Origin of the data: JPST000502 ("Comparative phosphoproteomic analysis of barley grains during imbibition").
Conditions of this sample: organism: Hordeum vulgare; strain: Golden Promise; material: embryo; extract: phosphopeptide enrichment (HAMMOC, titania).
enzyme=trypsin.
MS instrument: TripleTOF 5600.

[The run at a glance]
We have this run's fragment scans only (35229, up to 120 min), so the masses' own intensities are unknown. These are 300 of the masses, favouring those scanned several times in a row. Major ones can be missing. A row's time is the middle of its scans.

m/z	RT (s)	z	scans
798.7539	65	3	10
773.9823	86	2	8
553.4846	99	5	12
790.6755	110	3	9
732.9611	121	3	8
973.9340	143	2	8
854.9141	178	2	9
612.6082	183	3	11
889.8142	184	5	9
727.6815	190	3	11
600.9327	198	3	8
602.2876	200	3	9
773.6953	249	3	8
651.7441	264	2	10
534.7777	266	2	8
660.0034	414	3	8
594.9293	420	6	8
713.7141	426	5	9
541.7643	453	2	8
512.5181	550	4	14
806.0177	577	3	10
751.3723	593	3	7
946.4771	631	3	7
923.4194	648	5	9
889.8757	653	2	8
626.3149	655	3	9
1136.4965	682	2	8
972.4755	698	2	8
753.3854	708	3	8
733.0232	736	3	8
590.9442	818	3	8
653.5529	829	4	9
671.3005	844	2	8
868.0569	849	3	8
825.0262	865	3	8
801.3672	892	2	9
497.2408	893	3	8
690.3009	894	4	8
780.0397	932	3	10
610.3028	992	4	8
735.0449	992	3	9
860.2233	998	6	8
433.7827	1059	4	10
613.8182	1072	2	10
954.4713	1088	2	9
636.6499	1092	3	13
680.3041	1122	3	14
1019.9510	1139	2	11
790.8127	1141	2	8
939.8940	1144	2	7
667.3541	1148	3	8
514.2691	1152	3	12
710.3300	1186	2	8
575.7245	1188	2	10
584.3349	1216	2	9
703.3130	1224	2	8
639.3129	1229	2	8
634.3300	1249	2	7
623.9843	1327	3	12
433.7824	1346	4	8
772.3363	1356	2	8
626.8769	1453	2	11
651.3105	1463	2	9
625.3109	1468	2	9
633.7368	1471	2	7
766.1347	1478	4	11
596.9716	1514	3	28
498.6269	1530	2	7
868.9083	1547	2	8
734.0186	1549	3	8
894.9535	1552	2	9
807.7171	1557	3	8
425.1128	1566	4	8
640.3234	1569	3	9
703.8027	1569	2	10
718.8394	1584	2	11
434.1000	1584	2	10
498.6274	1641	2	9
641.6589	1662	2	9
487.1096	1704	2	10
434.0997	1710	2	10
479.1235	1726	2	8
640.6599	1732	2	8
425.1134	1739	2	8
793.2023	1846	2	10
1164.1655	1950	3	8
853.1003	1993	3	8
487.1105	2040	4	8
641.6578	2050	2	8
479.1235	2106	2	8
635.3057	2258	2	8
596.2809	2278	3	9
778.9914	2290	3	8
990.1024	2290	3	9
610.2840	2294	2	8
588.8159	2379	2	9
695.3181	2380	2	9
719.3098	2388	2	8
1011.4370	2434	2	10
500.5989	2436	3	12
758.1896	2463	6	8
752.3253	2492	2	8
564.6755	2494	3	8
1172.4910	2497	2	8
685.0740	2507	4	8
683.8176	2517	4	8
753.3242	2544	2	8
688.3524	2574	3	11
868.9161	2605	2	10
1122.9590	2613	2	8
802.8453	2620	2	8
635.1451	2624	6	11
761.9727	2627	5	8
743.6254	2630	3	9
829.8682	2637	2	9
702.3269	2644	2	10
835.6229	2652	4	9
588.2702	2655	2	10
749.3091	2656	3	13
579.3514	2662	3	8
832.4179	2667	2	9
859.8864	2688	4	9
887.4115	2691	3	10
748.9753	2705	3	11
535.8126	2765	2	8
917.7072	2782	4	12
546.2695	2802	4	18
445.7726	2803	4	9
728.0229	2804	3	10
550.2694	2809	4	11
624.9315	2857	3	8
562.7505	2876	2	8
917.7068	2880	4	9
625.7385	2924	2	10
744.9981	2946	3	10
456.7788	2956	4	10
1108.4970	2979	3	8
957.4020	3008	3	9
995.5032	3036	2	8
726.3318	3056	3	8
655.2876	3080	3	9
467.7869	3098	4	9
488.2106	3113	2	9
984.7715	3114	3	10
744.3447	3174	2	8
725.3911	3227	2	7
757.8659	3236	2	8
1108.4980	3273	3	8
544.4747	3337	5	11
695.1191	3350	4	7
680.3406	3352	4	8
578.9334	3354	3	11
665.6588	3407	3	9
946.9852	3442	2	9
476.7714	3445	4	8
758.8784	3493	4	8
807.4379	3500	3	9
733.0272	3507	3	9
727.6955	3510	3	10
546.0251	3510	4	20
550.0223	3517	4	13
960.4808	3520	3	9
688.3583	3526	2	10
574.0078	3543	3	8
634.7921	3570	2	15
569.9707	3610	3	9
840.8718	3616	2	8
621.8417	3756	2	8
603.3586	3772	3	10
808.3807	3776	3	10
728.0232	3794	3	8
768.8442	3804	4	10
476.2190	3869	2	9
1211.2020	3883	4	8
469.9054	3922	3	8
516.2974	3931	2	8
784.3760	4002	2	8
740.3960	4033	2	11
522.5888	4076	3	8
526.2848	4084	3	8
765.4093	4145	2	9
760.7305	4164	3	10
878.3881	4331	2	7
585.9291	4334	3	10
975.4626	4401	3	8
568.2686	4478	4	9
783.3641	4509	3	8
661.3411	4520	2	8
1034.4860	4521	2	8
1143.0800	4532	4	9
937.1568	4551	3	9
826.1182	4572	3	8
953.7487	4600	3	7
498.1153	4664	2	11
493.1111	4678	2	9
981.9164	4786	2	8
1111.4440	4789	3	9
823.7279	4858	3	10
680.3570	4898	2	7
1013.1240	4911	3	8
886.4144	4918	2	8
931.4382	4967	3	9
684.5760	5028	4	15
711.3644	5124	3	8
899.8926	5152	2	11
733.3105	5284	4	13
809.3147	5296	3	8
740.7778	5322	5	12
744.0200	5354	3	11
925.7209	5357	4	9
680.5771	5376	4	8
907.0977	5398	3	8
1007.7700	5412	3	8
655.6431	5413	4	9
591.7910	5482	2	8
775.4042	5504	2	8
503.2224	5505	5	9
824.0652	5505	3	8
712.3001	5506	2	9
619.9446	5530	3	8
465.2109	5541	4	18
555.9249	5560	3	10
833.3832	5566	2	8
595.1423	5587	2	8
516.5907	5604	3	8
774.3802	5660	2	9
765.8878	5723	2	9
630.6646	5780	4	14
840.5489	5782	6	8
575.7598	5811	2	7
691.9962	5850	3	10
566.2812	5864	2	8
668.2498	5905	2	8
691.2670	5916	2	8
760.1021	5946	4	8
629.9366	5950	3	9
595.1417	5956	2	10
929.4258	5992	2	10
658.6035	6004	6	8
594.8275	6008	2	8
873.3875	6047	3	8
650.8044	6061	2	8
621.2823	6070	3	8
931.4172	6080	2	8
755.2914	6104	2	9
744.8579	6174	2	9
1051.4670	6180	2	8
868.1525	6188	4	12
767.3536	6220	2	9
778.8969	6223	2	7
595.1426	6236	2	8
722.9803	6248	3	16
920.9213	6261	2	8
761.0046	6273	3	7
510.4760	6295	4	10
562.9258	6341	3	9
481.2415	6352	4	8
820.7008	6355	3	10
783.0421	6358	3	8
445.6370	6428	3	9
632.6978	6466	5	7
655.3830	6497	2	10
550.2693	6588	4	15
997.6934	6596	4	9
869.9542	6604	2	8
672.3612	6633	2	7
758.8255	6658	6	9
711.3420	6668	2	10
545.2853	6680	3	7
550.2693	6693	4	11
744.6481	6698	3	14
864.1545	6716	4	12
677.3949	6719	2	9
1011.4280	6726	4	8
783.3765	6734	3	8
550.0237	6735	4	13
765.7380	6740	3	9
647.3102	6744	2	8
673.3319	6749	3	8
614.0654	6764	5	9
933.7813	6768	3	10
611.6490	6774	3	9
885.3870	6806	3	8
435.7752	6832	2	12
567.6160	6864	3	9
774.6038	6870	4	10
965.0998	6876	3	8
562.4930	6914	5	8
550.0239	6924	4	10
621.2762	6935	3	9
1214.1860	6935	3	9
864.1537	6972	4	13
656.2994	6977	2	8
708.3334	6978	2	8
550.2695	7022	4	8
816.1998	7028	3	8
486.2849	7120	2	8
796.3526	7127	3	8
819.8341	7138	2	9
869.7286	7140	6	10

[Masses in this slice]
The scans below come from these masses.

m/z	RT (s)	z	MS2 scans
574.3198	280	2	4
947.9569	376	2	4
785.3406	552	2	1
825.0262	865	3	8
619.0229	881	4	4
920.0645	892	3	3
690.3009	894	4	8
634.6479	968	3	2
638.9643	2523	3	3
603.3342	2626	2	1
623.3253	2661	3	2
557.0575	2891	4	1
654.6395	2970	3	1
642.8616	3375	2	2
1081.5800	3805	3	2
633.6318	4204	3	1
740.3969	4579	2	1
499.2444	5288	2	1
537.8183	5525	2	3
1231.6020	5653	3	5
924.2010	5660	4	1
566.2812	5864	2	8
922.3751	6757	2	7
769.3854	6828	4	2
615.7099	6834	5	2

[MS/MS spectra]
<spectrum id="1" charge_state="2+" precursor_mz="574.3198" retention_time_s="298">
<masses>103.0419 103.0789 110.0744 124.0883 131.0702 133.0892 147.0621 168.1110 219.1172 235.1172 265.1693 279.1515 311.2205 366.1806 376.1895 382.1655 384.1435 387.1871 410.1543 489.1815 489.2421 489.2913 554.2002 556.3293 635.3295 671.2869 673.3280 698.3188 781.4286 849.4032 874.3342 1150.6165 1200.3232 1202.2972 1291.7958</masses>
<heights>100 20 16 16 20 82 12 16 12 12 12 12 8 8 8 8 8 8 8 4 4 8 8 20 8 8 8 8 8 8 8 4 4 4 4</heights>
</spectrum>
Candidates: none found

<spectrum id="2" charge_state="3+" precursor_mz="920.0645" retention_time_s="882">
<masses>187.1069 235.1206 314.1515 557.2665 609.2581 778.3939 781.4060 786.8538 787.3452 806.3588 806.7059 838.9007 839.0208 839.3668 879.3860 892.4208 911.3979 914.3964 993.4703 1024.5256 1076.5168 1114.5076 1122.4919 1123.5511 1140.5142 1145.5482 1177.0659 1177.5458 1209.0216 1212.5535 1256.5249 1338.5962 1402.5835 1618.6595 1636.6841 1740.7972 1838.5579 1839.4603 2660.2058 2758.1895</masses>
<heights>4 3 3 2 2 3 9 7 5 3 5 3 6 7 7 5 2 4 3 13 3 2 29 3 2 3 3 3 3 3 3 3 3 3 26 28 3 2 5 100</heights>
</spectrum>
Candidates:
- SGVPFS[Phospho]PVRDPHM[Oxidation]DM[Oxidation]TNGPATNYR, probability 0.70
- S[Phospho]GVPFSPVRDPHM[Oxidation]DM[Oxidation]TNGPATNYR, probability 0.20
The fragments leave the site open.
Peak assignments (best match):
557.27,b6-H3PO4
778.39,y7
839.02,y21 3+
892.42,y8
914.40,precursor-NH3 3+
993.47,y9
1024.53,b10-H3PO4
1076.52,y10-CH4SO
1122.49,b10
1140.51,y10
1209.02,y21-H3PO4 2+
1338.60,b12-H2O
1402.58,y12
1618.66,b14
1636.68,y14

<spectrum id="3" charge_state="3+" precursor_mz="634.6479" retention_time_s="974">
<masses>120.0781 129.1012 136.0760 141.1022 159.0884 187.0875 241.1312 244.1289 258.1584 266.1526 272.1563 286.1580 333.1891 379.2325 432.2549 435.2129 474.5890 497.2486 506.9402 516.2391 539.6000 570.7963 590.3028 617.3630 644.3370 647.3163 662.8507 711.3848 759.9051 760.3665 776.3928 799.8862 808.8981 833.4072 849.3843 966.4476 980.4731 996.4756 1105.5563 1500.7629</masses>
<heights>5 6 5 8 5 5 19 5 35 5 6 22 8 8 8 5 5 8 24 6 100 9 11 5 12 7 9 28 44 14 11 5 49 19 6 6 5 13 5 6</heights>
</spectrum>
Candidates:
- WVPPALPSSRS[Phospho]PDREK, probability 0.60
- WVPPALPS[Phospho]SRSPDREK, probability 0.15
- WVPPALPSS[Phospho]RSPDREK, probability 0.10
The fragments leave the site open.
Peak assignments (best match):
129.10,y1-H2O
258.16,a2
266.15,internal PPA
286.16,b2
379.23,internal PPAL
432.25,y3
539.60,y14 3+
570.80,y10-H3PO4 2+
644.34,y5
662.85,y12-H3PO4 2+
711.38,y13-H3PO4 2+
759.91,y14-H3PO4 2+
760.37,y13 2+
799.89,y14-H2O 2+
808.90,y14 2+

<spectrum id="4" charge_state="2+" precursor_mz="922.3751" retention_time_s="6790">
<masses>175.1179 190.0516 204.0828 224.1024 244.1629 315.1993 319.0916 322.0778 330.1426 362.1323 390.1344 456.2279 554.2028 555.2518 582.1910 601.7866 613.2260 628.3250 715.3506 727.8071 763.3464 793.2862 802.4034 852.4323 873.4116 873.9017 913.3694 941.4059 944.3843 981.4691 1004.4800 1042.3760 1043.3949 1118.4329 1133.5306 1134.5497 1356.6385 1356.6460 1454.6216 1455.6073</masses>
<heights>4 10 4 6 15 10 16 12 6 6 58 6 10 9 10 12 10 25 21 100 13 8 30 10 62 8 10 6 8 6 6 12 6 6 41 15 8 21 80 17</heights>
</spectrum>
Candidates:
- [Acetyl]-M[Oxidation]EAPGS[Phospho]PYASSPDTAPK, probability 0.99
Peak assignments:
190.05,b1
244.16,y2
315.20,y3
319.09,b2
322.08,internal PGS[Phospho]
362.13,a3
390.13,b3
582.19,internal PGS[Phospho]PY
601.79,y12-H3PO4 2+
613.23,b6-H3PO4
628.33,y6
715.35,y7
727.81,y14 2+
763.35,y15 2+
802.40,y8
873.41,y9
913.37,precursor-H2O 2+
944.38,b9-H3PO4
1042.38,b9
1118.43,b11-H3PO4
1133.53,y11
1356.65,y14-H3PO4
1454.62,y14

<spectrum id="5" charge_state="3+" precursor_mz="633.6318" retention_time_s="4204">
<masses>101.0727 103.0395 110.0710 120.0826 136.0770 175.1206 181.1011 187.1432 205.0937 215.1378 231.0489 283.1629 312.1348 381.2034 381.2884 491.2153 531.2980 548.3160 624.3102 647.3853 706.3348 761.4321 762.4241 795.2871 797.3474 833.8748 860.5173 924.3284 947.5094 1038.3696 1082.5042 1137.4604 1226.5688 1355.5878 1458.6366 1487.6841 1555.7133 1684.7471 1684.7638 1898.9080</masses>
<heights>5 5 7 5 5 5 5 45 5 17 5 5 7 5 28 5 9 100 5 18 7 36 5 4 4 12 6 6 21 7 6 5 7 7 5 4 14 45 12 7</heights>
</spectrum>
Candidates:
- TLPTMC[Glutathione]SVNVPLYR, probability 0.35
Peak assignments:
136.08,imm Y
175.12,y1
187.14,a2
215.14,b2
531.30,y4-NH3
548.32,y4
647.39,y5
761.43,y6
833.87,y12-H2O 2+
924.33,internal PTMC[Glutathione]SV
1355.59,y9
1684.75,y12

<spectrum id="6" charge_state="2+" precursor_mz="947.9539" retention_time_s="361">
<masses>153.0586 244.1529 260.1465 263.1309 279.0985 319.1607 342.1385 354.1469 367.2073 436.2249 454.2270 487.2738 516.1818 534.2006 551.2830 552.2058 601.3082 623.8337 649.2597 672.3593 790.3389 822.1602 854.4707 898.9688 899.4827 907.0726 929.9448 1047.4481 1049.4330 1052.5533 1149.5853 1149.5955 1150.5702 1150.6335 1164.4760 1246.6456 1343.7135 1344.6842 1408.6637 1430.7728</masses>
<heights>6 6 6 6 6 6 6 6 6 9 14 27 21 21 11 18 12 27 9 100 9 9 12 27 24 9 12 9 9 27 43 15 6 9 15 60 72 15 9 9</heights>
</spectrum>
Candidates:
- LPS[Phospho]SSPPPPTGPVNPASGR, probability 0.50
- LPSSS[Phospho]PPPPTGPVNPASGR, probability 0.25
- LPSS[Phospho]SPPPPTGPVNPASGR, probability 0.15
The fragments leave the site open.
Peak assignments (best match):
454.23,b5-H3PO4
534.20,b5-H2O
551.28,b6-H3PO4
552.21,b5
601.31,y6
623.83,y13 2+
649.26,b6
672.36,y14 2+
898.97,precursor-H3PO4 2+
1052.55,y11
1149.60,y12
1246.65,y13
1343.71,y14
1408.66,b14

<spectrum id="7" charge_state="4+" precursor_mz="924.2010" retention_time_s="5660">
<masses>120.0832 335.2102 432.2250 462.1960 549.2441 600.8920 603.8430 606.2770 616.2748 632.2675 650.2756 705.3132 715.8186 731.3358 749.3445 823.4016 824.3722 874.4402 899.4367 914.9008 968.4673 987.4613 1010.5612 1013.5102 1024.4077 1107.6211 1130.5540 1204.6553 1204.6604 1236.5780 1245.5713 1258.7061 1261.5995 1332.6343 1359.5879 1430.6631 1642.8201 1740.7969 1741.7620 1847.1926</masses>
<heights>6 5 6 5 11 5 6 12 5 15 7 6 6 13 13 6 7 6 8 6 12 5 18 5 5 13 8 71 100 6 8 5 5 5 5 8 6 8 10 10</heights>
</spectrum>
Candidates:
- TGFSSGPPPAS[Phospho]PPVAGGPVPSSYNTVPPPPDEIQLAK as its M+1 isotope, probability 0.30
- TGFSSGPPPAS[Phospho]PPVAGGPVPSSYN[Deamidated]TVPPPPDEIQLAK, probability 0.25
The 1 Da shift has two readings: isotope or deamidation.
Peak assignments (best match):
120.08,imm F
462.20,b5-H2O
616.27,b7-H2O
731.34,b8
899.44,b10
1010.56,y9
1107.62,y10
1204.66,y11
1261.60,b14-H3PO4
1332.63,b15-H3PO4
1359.59,b14
1430.66,b15
1642.82,b19-H3PO4
1740.80,b19

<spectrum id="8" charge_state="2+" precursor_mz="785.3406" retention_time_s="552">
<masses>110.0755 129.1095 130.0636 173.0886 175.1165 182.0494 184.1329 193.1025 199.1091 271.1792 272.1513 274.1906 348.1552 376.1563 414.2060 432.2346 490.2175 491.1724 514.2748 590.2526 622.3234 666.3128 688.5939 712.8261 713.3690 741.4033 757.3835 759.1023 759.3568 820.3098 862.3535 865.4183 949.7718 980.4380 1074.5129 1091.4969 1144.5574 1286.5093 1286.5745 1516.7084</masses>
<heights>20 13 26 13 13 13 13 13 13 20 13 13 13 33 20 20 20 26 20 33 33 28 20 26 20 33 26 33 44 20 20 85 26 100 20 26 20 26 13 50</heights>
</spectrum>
Candidates:
- LDM[Oxidation]DVDGADNSFVR, probability 0.90
Peak assignments:
175.12,y1
274.19,y2
348.16,a3
376.16,b3
491.17,b4
590.25,b5
622.32,y5
865.42,y8
980.44,y9

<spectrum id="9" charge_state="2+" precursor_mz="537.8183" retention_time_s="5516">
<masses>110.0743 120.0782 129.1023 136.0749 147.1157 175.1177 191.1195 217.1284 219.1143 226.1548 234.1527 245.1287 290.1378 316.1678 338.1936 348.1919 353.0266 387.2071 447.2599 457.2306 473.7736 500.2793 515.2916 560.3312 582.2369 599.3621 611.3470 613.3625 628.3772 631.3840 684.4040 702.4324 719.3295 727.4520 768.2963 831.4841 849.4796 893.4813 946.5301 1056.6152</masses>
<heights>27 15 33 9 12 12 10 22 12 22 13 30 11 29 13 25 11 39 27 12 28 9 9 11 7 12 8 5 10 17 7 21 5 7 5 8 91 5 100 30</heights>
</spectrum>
Candidates:
- KPFAAIVGGSK, probability 0.99
Peak assignments:
120.08,imm F
129.10,y1-H2O
147.12,y1
191.12,internal FA-CO
219.11,internal FA
226.15,b2
245.13,internal PF
316.17,internal PFA
348.19,y4
447.26,y5
473.77,y10 2+
515.29,b5
560.33,y6
611.35,b6-NH3
613.36,y7-H2O
628.38,b6
631.38,y7
684.40,y8-H2O
727.45,b7
831.48,y9-H2O
849.48,y9
946.53,y10

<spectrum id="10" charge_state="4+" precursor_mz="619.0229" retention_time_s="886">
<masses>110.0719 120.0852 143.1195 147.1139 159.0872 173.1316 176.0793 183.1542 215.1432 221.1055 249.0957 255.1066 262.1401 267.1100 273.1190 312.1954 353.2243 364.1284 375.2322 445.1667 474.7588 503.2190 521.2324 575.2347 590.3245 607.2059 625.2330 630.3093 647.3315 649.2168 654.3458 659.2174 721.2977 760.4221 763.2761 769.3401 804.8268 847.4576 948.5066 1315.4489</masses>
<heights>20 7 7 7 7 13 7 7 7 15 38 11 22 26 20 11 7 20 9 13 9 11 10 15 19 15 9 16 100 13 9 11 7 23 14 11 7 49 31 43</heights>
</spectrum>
Candidates:
- EHDQDSS[Phospho]NHGQPLTSLGNTIDK, probability 0.45
- EHDQDS[Phospho]SNHGQPLTSLGNTIDK, probability 0.45
The fragments leave the site open.
Peak assignments (best match):
110.07,imm H
147.11,y1
249.10,b2-H2O
262.14,y2
267.11,b2
273.12,internal GNT
312.20,internal PLT
364.13,b3-H2O
375.23,y3
474.76,y9 2+
590.32,y5
607.21,b5-H2O
625.23,b5
630.31,y6-NH3
647.33,y6
649.22,b11-H2O 2+
760.42,y7
763.28,b13 2+
804.83,b14-H2O 2+
847.46,y8
948.51,y9
1315.45,b11

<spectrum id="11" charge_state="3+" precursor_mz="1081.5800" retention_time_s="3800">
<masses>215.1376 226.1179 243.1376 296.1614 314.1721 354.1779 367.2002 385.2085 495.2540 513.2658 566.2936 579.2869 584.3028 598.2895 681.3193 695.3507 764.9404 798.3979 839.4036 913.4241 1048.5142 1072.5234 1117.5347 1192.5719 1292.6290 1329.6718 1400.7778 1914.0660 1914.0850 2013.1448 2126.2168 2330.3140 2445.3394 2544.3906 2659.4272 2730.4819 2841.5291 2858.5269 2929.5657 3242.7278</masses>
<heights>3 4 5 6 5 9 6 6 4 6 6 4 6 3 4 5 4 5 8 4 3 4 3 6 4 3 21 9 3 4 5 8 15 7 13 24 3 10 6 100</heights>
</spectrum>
Candidates:
- ELAAQADVDGFLVGGASLKPEFIDIINAAAVK, probability 0.90
Peak assignments:
215.14,a2
296.16,b3-H2O
314.17,b3
367.20,b4-H2O
385.21,b4
495.25,b5-H2O
513.27,b5
566.29,b6-H2O
584.30,b6
681.32,b7-H2O
764.94,y14 2+
798.40,b8
913.42,b9
1329.67,b13
1400.78,y13
1914.07,y19
2013.14,y20
2126.22,y21
2330.31,y23
2445.34,y24
2544.39,y25
2659.43,y26
2730.48,y27
2858.53,y28
2929.57,y29
3242.73,precursor

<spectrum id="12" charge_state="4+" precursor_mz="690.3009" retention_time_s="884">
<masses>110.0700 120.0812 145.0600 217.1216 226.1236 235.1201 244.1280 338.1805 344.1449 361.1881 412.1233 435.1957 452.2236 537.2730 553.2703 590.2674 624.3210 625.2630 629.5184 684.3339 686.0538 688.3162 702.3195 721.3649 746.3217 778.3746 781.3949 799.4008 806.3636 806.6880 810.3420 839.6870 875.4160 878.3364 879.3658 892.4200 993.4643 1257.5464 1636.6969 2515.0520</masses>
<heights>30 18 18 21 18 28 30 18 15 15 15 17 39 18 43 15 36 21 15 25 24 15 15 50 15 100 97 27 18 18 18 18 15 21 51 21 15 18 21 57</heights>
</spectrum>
Candidates:
- SGVPFS[Phospho]PVRDPHM[Oxidation]DM[Oxidation]TNGPATNYR, probability 0.90
Peak assignments:
110.07,imm H
120.08,imm F
145.06,b2
235.12,internal PH
244.13,b3
338.18,y2
361.19,y6 2+
412.12,internal PFS[Phospho]
435.20,y3-NH3
452.22,y3
553.27,y4
624.32,y5
629.52,y21 4+
686.05,precursor-NH3 4+
721.36,y6
778.37,y7
810.34,y14-NH3 2+
875.42,y8-NH3
892.42,y8
993.46,y9
1636.70,y14
2515.05,y21

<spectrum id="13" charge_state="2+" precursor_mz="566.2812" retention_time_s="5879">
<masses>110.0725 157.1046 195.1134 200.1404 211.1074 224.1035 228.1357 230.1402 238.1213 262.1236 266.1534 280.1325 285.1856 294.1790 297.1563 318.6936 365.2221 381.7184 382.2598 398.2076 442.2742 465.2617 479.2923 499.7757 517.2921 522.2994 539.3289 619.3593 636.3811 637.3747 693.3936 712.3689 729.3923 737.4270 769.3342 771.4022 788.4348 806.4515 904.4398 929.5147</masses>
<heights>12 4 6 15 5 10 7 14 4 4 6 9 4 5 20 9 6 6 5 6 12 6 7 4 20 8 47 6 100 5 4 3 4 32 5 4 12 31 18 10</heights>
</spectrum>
Candidates:
- NLS[Phospho]TPPPVAR, probability 0.99
Peak assignments:
195.11,internal PP
200.14,a2
211.11,b2-NH3
228.14,b2
294.18,internal PPV
297.16,b3-H3PO4
318.69,y6 2+
398.21,b4-H3PO4
442.27,y4
517.29,precursor-H3PO4 2+
522.30,y5-NH3
539.33,y5
619.36,y6-NH3
636.38,y6
737.43,y7
769.33,b7-H2O
788.43,b8-H3PO4
806.45,y8-H3PO4

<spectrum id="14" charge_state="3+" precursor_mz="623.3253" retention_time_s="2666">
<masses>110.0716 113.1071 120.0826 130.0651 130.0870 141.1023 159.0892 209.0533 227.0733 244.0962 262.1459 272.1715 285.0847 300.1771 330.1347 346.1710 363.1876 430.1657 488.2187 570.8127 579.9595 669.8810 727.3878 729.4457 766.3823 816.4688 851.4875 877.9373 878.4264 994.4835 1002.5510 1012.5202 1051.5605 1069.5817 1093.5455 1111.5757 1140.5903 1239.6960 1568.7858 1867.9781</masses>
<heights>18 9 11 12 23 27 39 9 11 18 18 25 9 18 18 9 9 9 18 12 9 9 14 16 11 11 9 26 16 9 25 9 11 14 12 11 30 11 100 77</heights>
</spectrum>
Candidates:
- LWDDVVAGPRPETGLDK, probability 0.90
Peak assignments:
130.09,y1-NH3
159.09,imm W
272.17,a2
570.81,y11 2+
669.88,y13 2+
727.39,y14 2+
877.94,y16 2+
1051.56,y10-H2O
1069.58,y10
1140.59,y11
1568.79,y15

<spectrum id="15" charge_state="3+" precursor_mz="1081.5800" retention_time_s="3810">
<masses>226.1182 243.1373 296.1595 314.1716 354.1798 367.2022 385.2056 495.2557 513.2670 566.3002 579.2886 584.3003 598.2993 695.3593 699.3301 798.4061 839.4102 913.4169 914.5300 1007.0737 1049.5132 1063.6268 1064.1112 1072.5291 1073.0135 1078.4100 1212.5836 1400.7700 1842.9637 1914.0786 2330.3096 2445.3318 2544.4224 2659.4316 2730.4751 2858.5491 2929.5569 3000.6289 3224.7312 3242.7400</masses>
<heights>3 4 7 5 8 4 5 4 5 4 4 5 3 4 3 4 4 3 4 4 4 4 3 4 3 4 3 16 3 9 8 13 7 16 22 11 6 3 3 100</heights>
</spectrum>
Same precursor as scan 11 and at about the same time. Shared peaks include scan 11's y19, y23, y24, y25, y26, y27, y28 and y29.
Candidates:
- ELAAQADVDGFLVGGASLKPEFIDIINAAAVK, probability 0.90
Peak assignments:
243.14,b2
296.16,b3-H2O
314.17,b3
367.20,b4-H2O
385.21,b4
495.26,b5-H2O
513.27,b5
566.30,b6-H2O
584.30,b6
699.33,b7
798.41,b8
913.42,b9
914.53,y9
1007.07,y20 2+
1063.63,y21 2+
1212.58,b12-H2O
1400.77,y13
1842.96,b19
1914.08,y19
2330.31,y23
2445.33,y24
2544.42,y25
2659.43,y26
2730.48,y27
2858.55,y28
2929.56,y29
3000.63,y30
3242.74,precursor

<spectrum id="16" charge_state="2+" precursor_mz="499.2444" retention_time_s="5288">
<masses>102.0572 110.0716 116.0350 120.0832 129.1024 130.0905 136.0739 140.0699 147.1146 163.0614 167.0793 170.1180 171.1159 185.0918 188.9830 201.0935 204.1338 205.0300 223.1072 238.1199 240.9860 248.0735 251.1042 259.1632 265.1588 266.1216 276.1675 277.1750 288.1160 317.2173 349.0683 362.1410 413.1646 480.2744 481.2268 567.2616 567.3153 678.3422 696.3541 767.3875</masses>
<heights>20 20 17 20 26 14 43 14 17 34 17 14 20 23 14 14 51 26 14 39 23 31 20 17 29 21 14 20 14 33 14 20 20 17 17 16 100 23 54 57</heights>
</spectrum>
Candidates:
- ETAESYLGK, probability 0.99
Peak assignments:
129.10,y1-H2O
136.07,imm Y
147.11,y1
204.13,y2
223.11,internal SY-CO
251.10,internal SY
288.12,internal AES
317.22,y3
413.16,b4-H2O
480.27,y4
567.32,y5
678.34,y6-H2O
696.35,y6
767.39,y7

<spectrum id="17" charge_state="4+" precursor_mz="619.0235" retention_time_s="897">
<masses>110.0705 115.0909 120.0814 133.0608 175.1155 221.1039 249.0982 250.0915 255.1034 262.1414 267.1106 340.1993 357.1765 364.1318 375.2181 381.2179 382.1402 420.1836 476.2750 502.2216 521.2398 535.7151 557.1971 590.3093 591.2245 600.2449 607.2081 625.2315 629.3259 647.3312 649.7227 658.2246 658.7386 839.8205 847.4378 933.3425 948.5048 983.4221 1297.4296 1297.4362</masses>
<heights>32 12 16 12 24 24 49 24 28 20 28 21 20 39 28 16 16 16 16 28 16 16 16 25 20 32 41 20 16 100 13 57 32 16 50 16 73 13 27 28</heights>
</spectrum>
Candidates:
- EHDQDSS[Phospho]NHGQPLTSLGNTIDK, probability 0.55
- EHDQDS[Phospho]SNHGQPLTSLGNTIDK, probability 0.45
The fragments leave the site open.
Peak assignments (best match):
110.07,imm H
249.10,b2-H2O
262.14,y2
267.11,b2
364.13,b3-H2O
375.22,y3
382.14,b3
476.28,y4
590.31,y5
607.21,b5-H2O
625.23,b5
629.33,y6-H2O
647.33,y6
649.72,b11-NH3 2+
658.22,b11 2+
847.44,y8
948.50,y9
1297.43,b11-H2O

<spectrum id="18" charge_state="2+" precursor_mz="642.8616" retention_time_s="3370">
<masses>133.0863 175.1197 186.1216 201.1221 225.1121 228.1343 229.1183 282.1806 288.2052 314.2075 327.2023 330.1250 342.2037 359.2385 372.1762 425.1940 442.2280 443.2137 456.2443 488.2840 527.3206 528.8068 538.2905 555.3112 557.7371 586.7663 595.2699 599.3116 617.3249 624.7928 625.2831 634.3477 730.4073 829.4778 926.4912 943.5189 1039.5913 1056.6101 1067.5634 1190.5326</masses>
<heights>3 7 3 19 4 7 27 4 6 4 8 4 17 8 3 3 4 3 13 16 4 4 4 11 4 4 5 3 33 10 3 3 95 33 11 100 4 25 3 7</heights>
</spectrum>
Candidates:
- DLINVLEEAIR, probability 0.99
Peak assignments:
175.12,y1
201.12,a2
228.13,internal IN
229.12,b2
288.21,y2
314.21,a3
327.20,internal INV
342.20,b3
359.24,y3
372.18,internal LEE
443.21,internal LEEA
456.24,b4
488.28,y4
527.32,a5
528.81,y9 2+
538.29,b5-NH3
555.31,b5
599.31,y5-H2O
617.32,y5
634.35,precursor-NH3 2+
730.41,y6
829.48,y7
926.49,b8
943.52,y8
1039.59,y9-NH3
1056.61,y9

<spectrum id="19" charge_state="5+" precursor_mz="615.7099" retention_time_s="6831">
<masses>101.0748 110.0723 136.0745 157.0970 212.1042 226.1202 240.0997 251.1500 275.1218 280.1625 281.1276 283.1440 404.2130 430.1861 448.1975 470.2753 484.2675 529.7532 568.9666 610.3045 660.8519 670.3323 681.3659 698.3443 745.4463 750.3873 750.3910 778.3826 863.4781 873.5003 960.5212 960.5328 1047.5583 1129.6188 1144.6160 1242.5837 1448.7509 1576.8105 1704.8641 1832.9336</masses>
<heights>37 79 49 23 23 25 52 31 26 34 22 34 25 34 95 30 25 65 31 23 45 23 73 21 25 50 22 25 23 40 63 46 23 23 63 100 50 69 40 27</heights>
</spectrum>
Candidates:
- YFHHLLRPQQQQQQPSPLS[Phospho]PNSHVK, probability 0.99
Peak assignments:
110.07,imm H
136.07,imm Y
212.10,internal PN
226.12,internal PQ
251.15,internal HL
283.14,a2
430.19,b3-H2O
448.20,b3
470.28,y4
484.27,b7 2+
529.75,y9 2+
568.97,b13 3+
660.85,b10 2+
681.37,y6
698.34,b5
750.39,y7-H3PO4
863.48,y8-H3PO4
960.52,y9-H3PO4
1047.56,b8-NH3
1144.62,y11-H3PO4
1242.58,y11
1448.75,b11
1576.81,b12
1704.86,b13
1832.93,b14

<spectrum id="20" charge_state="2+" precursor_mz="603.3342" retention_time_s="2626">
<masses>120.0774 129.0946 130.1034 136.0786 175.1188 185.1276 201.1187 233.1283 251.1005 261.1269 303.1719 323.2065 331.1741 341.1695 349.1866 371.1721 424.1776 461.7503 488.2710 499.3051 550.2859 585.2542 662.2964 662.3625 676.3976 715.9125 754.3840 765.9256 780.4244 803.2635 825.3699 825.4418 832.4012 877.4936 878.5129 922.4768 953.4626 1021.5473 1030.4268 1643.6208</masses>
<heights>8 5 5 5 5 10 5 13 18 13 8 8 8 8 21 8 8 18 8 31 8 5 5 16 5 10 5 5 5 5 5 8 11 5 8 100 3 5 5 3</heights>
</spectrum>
Candidates:
- ALVPYYPVAGR, probability 0.90
Peak assignments:
136.08,imm Y
175.12,y1
185.13,b2
303.17,y3
461.75,y8 2+
499.31,y5
662.36,y6
825.44,y7
922.48,y8
1021.55,y9

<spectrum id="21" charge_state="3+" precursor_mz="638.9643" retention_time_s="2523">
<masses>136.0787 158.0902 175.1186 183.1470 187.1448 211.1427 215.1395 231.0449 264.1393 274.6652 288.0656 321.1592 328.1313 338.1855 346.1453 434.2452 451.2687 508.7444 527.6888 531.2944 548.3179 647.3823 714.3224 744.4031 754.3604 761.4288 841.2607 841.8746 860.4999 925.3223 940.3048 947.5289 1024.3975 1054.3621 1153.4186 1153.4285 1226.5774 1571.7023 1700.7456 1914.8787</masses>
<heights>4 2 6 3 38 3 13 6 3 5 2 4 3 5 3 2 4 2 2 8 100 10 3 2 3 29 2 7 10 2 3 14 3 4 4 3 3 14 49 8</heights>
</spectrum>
Candidates:
- TLPTM[Oxidation]C[Glutathione]SVNVPLYR, probability 0.80
Peak assignments:
158.09,y1-NH3
175.12,y1
187.14,a2
211.14,internal LP
215.14,b2
274.67,y4 2+
321.16,y2-NH3
328.13,internal PTM[Oxidation]-H2O
338.19,y2
346.15,internal PTM[Oxidation]
434.25,y3-NH3
451.27,y3
531.29,y4-NH3
548.32,y4
647.38,y5
744.40,y6-NH3
761.43,y6
841.87,y12-H2O 2+
860.50,y7
947.53,y8
1700.75,y12
1914.88,precursor

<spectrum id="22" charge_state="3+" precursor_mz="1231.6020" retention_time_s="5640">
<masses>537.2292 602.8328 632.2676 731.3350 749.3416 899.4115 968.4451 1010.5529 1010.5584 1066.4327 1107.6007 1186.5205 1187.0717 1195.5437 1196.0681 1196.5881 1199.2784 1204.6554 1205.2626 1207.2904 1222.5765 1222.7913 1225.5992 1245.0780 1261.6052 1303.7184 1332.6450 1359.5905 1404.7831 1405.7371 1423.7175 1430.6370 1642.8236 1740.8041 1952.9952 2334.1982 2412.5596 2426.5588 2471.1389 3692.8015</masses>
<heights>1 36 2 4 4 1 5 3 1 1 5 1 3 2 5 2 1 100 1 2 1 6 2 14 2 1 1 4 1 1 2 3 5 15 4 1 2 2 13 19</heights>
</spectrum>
Candidates:
- TGFSSGPPPAS[Phospho]PPVAGGPVPSSYNTVPPPPDEIQLAK, probability 0.90
Peak assignments:
537.23,b6
602.83,y11 2+
731.34,b8
968.45,b11-H3PO4
1010.55,y9
1066.43,b11
1107.60,y10
1204.66,y11
1225.60,precursor-H2O 3+
1261.61,b14-H3PO4
1303.72,y12
1332.65,b15-H3PO4
1359.59,b14
1404.78,y13
1430.64,b15
1642.82,b19-H3PO4
1740.80,b19
1953.00,y18
2334.20,y23
2471.14,b26-H2O
3692.80,precursor

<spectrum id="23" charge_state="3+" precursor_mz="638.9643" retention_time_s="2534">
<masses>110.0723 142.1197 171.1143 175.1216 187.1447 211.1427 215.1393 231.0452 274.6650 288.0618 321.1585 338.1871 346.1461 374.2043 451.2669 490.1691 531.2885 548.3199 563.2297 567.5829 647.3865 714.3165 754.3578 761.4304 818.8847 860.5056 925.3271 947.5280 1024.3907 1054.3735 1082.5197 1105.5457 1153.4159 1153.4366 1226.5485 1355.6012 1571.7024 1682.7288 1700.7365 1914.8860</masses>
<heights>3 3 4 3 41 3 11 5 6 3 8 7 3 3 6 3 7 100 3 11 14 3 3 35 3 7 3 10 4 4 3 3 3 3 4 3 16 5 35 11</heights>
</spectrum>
Candidates:
- TLPTM[Oxidation]C[Glutathione]SVNVPLYR, probability 0.85
Peak assignments:
175.12,y1
187.14,a2
211.14,internal LP
215.14,b2
274.67,y4 2+
321.16,y2-NH3
338.19,y2
346.15,internal PTM[Oxidation]
451.27,y3
531.29,y4-NH3
548.32,y4
567.58,y12 3+
647.39,y5
761.43,y6
860.51,y7
947.53,y8
1355.60,y9
1682.73,y12-H2O
1700.74,y12
1914.89,precursor

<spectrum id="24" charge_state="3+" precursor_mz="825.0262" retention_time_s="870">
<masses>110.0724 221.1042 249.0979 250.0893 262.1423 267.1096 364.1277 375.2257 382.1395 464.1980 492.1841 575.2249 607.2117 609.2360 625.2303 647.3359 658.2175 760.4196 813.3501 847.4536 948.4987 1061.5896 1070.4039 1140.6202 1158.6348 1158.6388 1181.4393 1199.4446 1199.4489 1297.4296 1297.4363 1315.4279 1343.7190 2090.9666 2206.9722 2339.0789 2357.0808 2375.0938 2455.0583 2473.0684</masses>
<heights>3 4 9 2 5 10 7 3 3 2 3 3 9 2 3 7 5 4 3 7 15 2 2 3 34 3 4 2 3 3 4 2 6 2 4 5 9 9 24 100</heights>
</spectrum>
Candidates:
- EHDQDS[Phospho]SNHGQPLTSLGNTIDK, probability 0.50
- EHDQDSS[Phospho]NHGQPLTSLGNTIDK, probability 0.45
The fragments leave the site open.
Peak assignments (best match):
110.07,imm H
249.10,b2-H2O
262.14,y2
267.11,b2
364.13,b3-H2O
375.23,y3
382.14,b3
492.18,b4-H2O
607.21,b5-H2O
609.24,b11-H3PO4 2+
625.23,b5
647.34,y6
658.22,b11 2+
760.42,y7
847.45,y8
948.50,y9
1061.59,y10
1140.62,y11-H2O
1158.63,y11
1297.43,b11-H2O
1315.43,b11
1343.72,y13
2206.97,y20
2473.07,precursor

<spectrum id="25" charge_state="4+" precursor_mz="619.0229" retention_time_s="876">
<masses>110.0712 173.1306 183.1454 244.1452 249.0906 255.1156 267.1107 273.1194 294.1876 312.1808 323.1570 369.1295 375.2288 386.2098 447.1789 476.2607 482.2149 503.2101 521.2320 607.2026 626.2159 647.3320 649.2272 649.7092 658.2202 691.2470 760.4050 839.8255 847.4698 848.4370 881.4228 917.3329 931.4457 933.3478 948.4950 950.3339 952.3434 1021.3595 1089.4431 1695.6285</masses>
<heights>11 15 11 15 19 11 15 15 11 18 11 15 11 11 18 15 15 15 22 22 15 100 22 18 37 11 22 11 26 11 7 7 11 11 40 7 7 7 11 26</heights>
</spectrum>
Candidates:
- EHDQDSS[Phospho]NHGQPLTSLGNTIDK, probability 0.55
- EHDQDS[Phospho]SNHGQPLTSLGNTIDK, probability 0.35
The fragments leave the site open.
Peak assignments (best match):
110.07,imm H
267.11,b2
273.12,internal GNT
375.23,y3
607.20,b5-H2O
647.33,y6
649.23,b11-H2O 2+
649.71,b11-NH3 2+
658.22,b11 2+
760.41,y7
881.42,y16 2+
948.50,y9
1695.63,b15-H2O

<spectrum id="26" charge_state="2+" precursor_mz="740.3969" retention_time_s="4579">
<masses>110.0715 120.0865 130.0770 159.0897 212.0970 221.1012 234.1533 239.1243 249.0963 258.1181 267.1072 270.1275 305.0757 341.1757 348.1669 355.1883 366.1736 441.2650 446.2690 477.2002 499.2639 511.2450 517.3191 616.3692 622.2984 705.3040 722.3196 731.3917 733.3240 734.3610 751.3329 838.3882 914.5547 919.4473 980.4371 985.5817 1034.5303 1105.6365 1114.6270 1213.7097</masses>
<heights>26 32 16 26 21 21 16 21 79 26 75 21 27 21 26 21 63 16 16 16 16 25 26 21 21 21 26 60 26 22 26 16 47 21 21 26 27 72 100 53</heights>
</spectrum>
Candidates:
- EHVEAGQIVAWLK, probability 0.90
Peak assignments:
110.07,imm H
159.09,imm W
249.10,b2-H2O
267.11,b2
348.17,b3-H2O
366.17,b3
446.27,y3
477.20,b4-H2O
517.32,y4
731.39,precursor-H2O 2+
733.32,b7-H2O
751.33,b7
914.55,y8
985.58,y9
1034.53,b10
1114.63,y10
1213.71,y11

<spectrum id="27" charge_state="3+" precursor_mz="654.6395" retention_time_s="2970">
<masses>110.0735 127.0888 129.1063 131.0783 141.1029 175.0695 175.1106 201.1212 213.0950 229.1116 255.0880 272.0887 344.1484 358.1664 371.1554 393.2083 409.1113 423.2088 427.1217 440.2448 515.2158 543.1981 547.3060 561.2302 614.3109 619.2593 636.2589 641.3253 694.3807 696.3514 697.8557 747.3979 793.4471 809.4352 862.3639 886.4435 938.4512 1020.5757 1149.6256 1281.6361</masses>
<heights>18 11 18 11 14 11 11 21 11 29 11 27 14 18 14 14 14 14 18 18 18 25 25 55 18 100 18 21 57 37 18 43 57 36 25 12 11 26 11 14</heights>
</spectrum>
Candidates:
- S[Phospho]DSVVIDEVELQQHQR, probability 0.60
- SDS[Phospho]VVIDEVELQQHQR, probability 0.30
The fragments leave the site open.
Peak assignments (best match):
110.07,imm H
272.09,b3-H3PO4
344.15,internal DEV
358.17,internal IDE
371.16,b4-H3PO4
423.21,y3-NH3
440.24,y3
641.33,y10 2+
696.35,y5
697.86,y11 2+
747.40,y12 2+
809.44,y6
1281.64,y10

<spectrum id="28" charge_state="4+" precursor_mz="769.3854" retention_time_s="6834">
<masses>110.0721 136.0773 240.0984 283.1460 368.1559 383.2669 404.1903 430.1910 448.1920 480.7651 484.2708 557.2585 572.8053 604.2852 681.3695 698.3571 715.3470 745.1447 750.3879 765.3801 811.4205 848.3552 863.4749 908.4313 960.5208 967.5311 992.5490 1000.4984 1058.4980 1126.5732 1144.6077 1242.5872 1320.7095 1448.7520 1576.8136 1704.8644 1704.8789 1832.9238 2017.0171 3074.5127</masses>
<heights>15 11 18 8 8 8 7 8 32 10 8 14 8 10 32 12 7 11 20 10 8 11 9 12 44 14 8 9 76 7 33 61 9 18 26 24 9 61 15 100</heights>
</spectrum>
The same neutral mass as scan 19, in a different charge state and at about the same time. Recurring here: that scan's b3, b7 2+, b11, b12, b13, b14, y6 and y11.
Candidates:
- YFHHLLRPQQQQQQPSPLS[Phospho]PNSHVK, probability 0.98
Peak assignments:
110.07,imm H
136.08,imm Y
283.15,a2
430.19,b3-H2O
448.19,b3
480.77,y9-H3PO4 2+
484.27,b7 2+
572.81,y11-H3PO4 2+
681.37,y6
750.39,y7-H3PO4
811.42,b6
848.36,y7
863.47,y8-H3PO4
960.52,y9-H3PO4
967.53,b7
1000.50,b16-NH3 2+
1058.50,y9
1144.61,y11-H3PO4
1242.59,y11
1320.71,b10
1448.75,b11
1576.81,b12
1704.88,b13
1832.92,b14
2017.02,b16
3074.51,precursor

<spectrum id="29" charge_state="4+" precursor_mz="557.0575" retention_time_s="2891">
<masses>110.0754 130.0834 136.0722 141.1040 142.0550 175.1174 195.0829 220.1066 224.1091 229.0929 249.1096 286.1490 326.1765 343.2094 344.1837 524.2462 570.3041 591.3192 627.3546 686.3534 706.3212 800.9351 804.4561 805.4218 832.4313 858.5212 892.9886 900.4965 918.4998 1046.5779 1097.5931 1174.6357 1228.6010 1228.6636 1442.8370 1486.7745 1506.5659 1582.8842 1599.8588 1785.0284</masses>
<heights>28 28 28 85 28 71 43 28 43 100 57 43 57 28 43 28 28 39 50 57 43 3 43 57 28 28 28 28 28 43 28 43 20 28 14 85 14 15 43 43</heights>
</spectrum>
Candidates:
- NNVIGKLGSPAQELTFGRPAR, probability 0.90
Peak assignments:
175.12,y1
229.09,b2
326.18,y3-NH3
343.21,y3
344.18,internal ELT
804.46,y7
892.99,y17 2+
900.50,y8-NH3
1046.58,y9
1174.64,y10
1228.66,y11-NH3
1486.77,y14
1599.86,y15

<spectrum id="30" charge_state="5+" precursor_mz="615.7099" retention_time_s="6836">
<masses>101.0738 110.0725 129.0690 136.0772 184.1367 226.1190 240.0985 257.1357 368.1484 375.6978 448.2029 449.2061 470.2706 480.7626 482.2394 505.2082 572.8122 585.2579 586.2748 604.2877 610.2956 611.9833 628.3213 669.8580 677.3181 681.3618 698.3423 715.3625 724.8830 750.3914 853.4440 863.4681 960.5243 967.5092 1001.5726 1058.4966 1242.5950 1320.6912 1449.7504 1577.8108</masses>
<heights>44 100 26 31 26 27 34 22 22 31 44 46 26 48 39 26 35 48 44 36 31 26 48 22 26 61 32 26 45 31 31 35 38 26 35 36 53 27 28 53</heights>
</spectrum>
Same precursor as scan 19 and at about the same time. Shared peaks include scan 19's b3, b5, y4, y6 and y11.
Candidates:
- YFHHLLRPQQQQQQPSPLS[Phospho]PNSHVK, probability 0.99
Peak assignments:
110.07,imm H
136.08,imm Y
226.12,internal PQ
375.70,y7-H3PO4 2+
448.20,b3
470.27,y4
480.76,y9-H3PO4 2+
572.81,y11-H3PO4 2+
585.26,b4
610.30,internal PQQQQ
677.32,y12-NH3 2+
681.36,y6
698.34,b5
724.88,b11 2+
750.39,y7-H3PO4
863.47,y8-H3PO4
960.52,y9-H3PO4
967.51,b7
1058.50,y9
1242.60,y11
1320.69,b10

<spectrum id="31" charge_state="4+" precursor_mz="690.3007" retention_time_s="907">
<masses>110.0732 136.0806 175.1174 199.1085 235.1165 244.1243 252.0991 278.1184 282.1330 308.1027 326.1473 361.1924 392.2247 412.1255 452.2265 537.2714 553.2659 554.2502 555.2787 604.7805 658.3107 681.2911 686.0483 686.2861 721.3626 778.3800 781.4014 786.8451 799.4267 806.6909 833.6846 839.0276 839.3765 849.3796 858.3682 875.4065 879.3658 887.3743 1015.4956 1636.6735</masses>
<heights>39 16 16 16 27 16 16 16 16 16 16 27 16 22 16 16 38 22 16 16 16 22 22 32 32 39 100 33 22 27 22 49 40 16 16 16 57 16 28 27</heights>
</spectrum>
The same precursor as scan 12 and at about the same time. Shared peaks include that scan's b3, y3, y4, y6, y7 and y14.
Candidates:
- SGVPFS[Phospho]PVRDPHM[Oxidation]DM[Oxidation]TNGPATNYR, probability 0.80
- SGVPFSPVRDPHM[Oxidation]DM[Oxidation]T[Phospho]NGPATNYR, probability 0.05
The fragments leave the site open.
Peak assignments (best match):
110.07,imm H
175.12,y1
244.12,b3
412.13,internal PFS[Phospho]
452.23,y3
553.27,y4
686.05,precursor-NH3 4+
721.36,y6
778.38,y7
839.03,y21 3+
875.41,y8-NH3
1636.67,y14

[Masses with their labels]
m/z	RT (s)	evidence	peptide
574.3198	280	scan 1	not assigned
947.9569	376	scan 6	LPS[Phospho]SSPPPPTGPVNPASGR (site uncertain)
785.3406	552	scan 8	LDM[Oxidation]DVDGADNSFVR
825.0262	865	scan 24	EHDQDS[Phospho]SNHGQPLTSLGNTIDK (site uncertain)
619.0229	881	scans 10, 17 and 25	EHDQDSS[Phospho]NHGQPLTSLGNTIDK (site uncertain)
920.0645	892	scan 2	SGVPFS[Phospho]PVRDPHM[Oxidation]DM[Oxidation]TNGPATNYR (site uncertain)
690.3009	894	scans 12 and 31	SGVPFS[Phospho]PVRDPHM[Oxidation]DM[Oxidation]TNGPATNYR
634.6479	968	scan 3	WVPPALPSSRS[Phospho]PDREK (site uncertain)
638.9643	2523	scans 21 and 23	TLPTM[Oxidation]C[Glutathione]SVNVPLYR
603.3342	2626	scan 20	ALVPYYPVAGR
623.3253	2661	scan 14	LWDDVVAGPRPETGLDK
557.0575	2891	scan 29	NNVIGKLGSPAQELTFGRPAR
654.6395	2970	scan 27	S[Phospho]DSVVIDEVELQQHQR (site uncertain)
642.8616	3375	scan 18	DLINVLEEAIR
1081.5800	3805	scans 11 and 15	ELAAQADVDGFLVGGASLKPEFIDIINAAAVK
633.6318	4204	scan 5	TLPTMC[Glutathione]SVNVPLYR (only a guess)
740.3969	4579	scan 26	EHVEAGQIVAWLK
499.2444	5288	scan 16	ETAESYLGK
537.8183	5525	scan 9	KPFAAIVGGSK
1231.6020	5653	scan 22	TGFSSGPPPAS[Phospho]PPVAGGPVPSSYNTVPPPPDEIQLAK
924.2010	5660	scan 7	TGFSSGPPPAS[Phospho]PPVAGGPVPSSYNTVPPPPDEIQLAK as its M+1 isotope (only a guess)
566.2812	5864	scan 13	NLS[Phospho]TPPPVAR
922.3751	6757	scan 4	[Acetyl]-M[Oxidation]EAPGS[Phospho]PYASSPDTAPK
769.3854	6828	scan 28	YFHHLLRPQQQQQQPSPLS[Phospho]PNSHVK
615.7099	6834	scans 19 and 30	YFHHLLRPQQQQQQPSPLS[Phospho]PNSHVK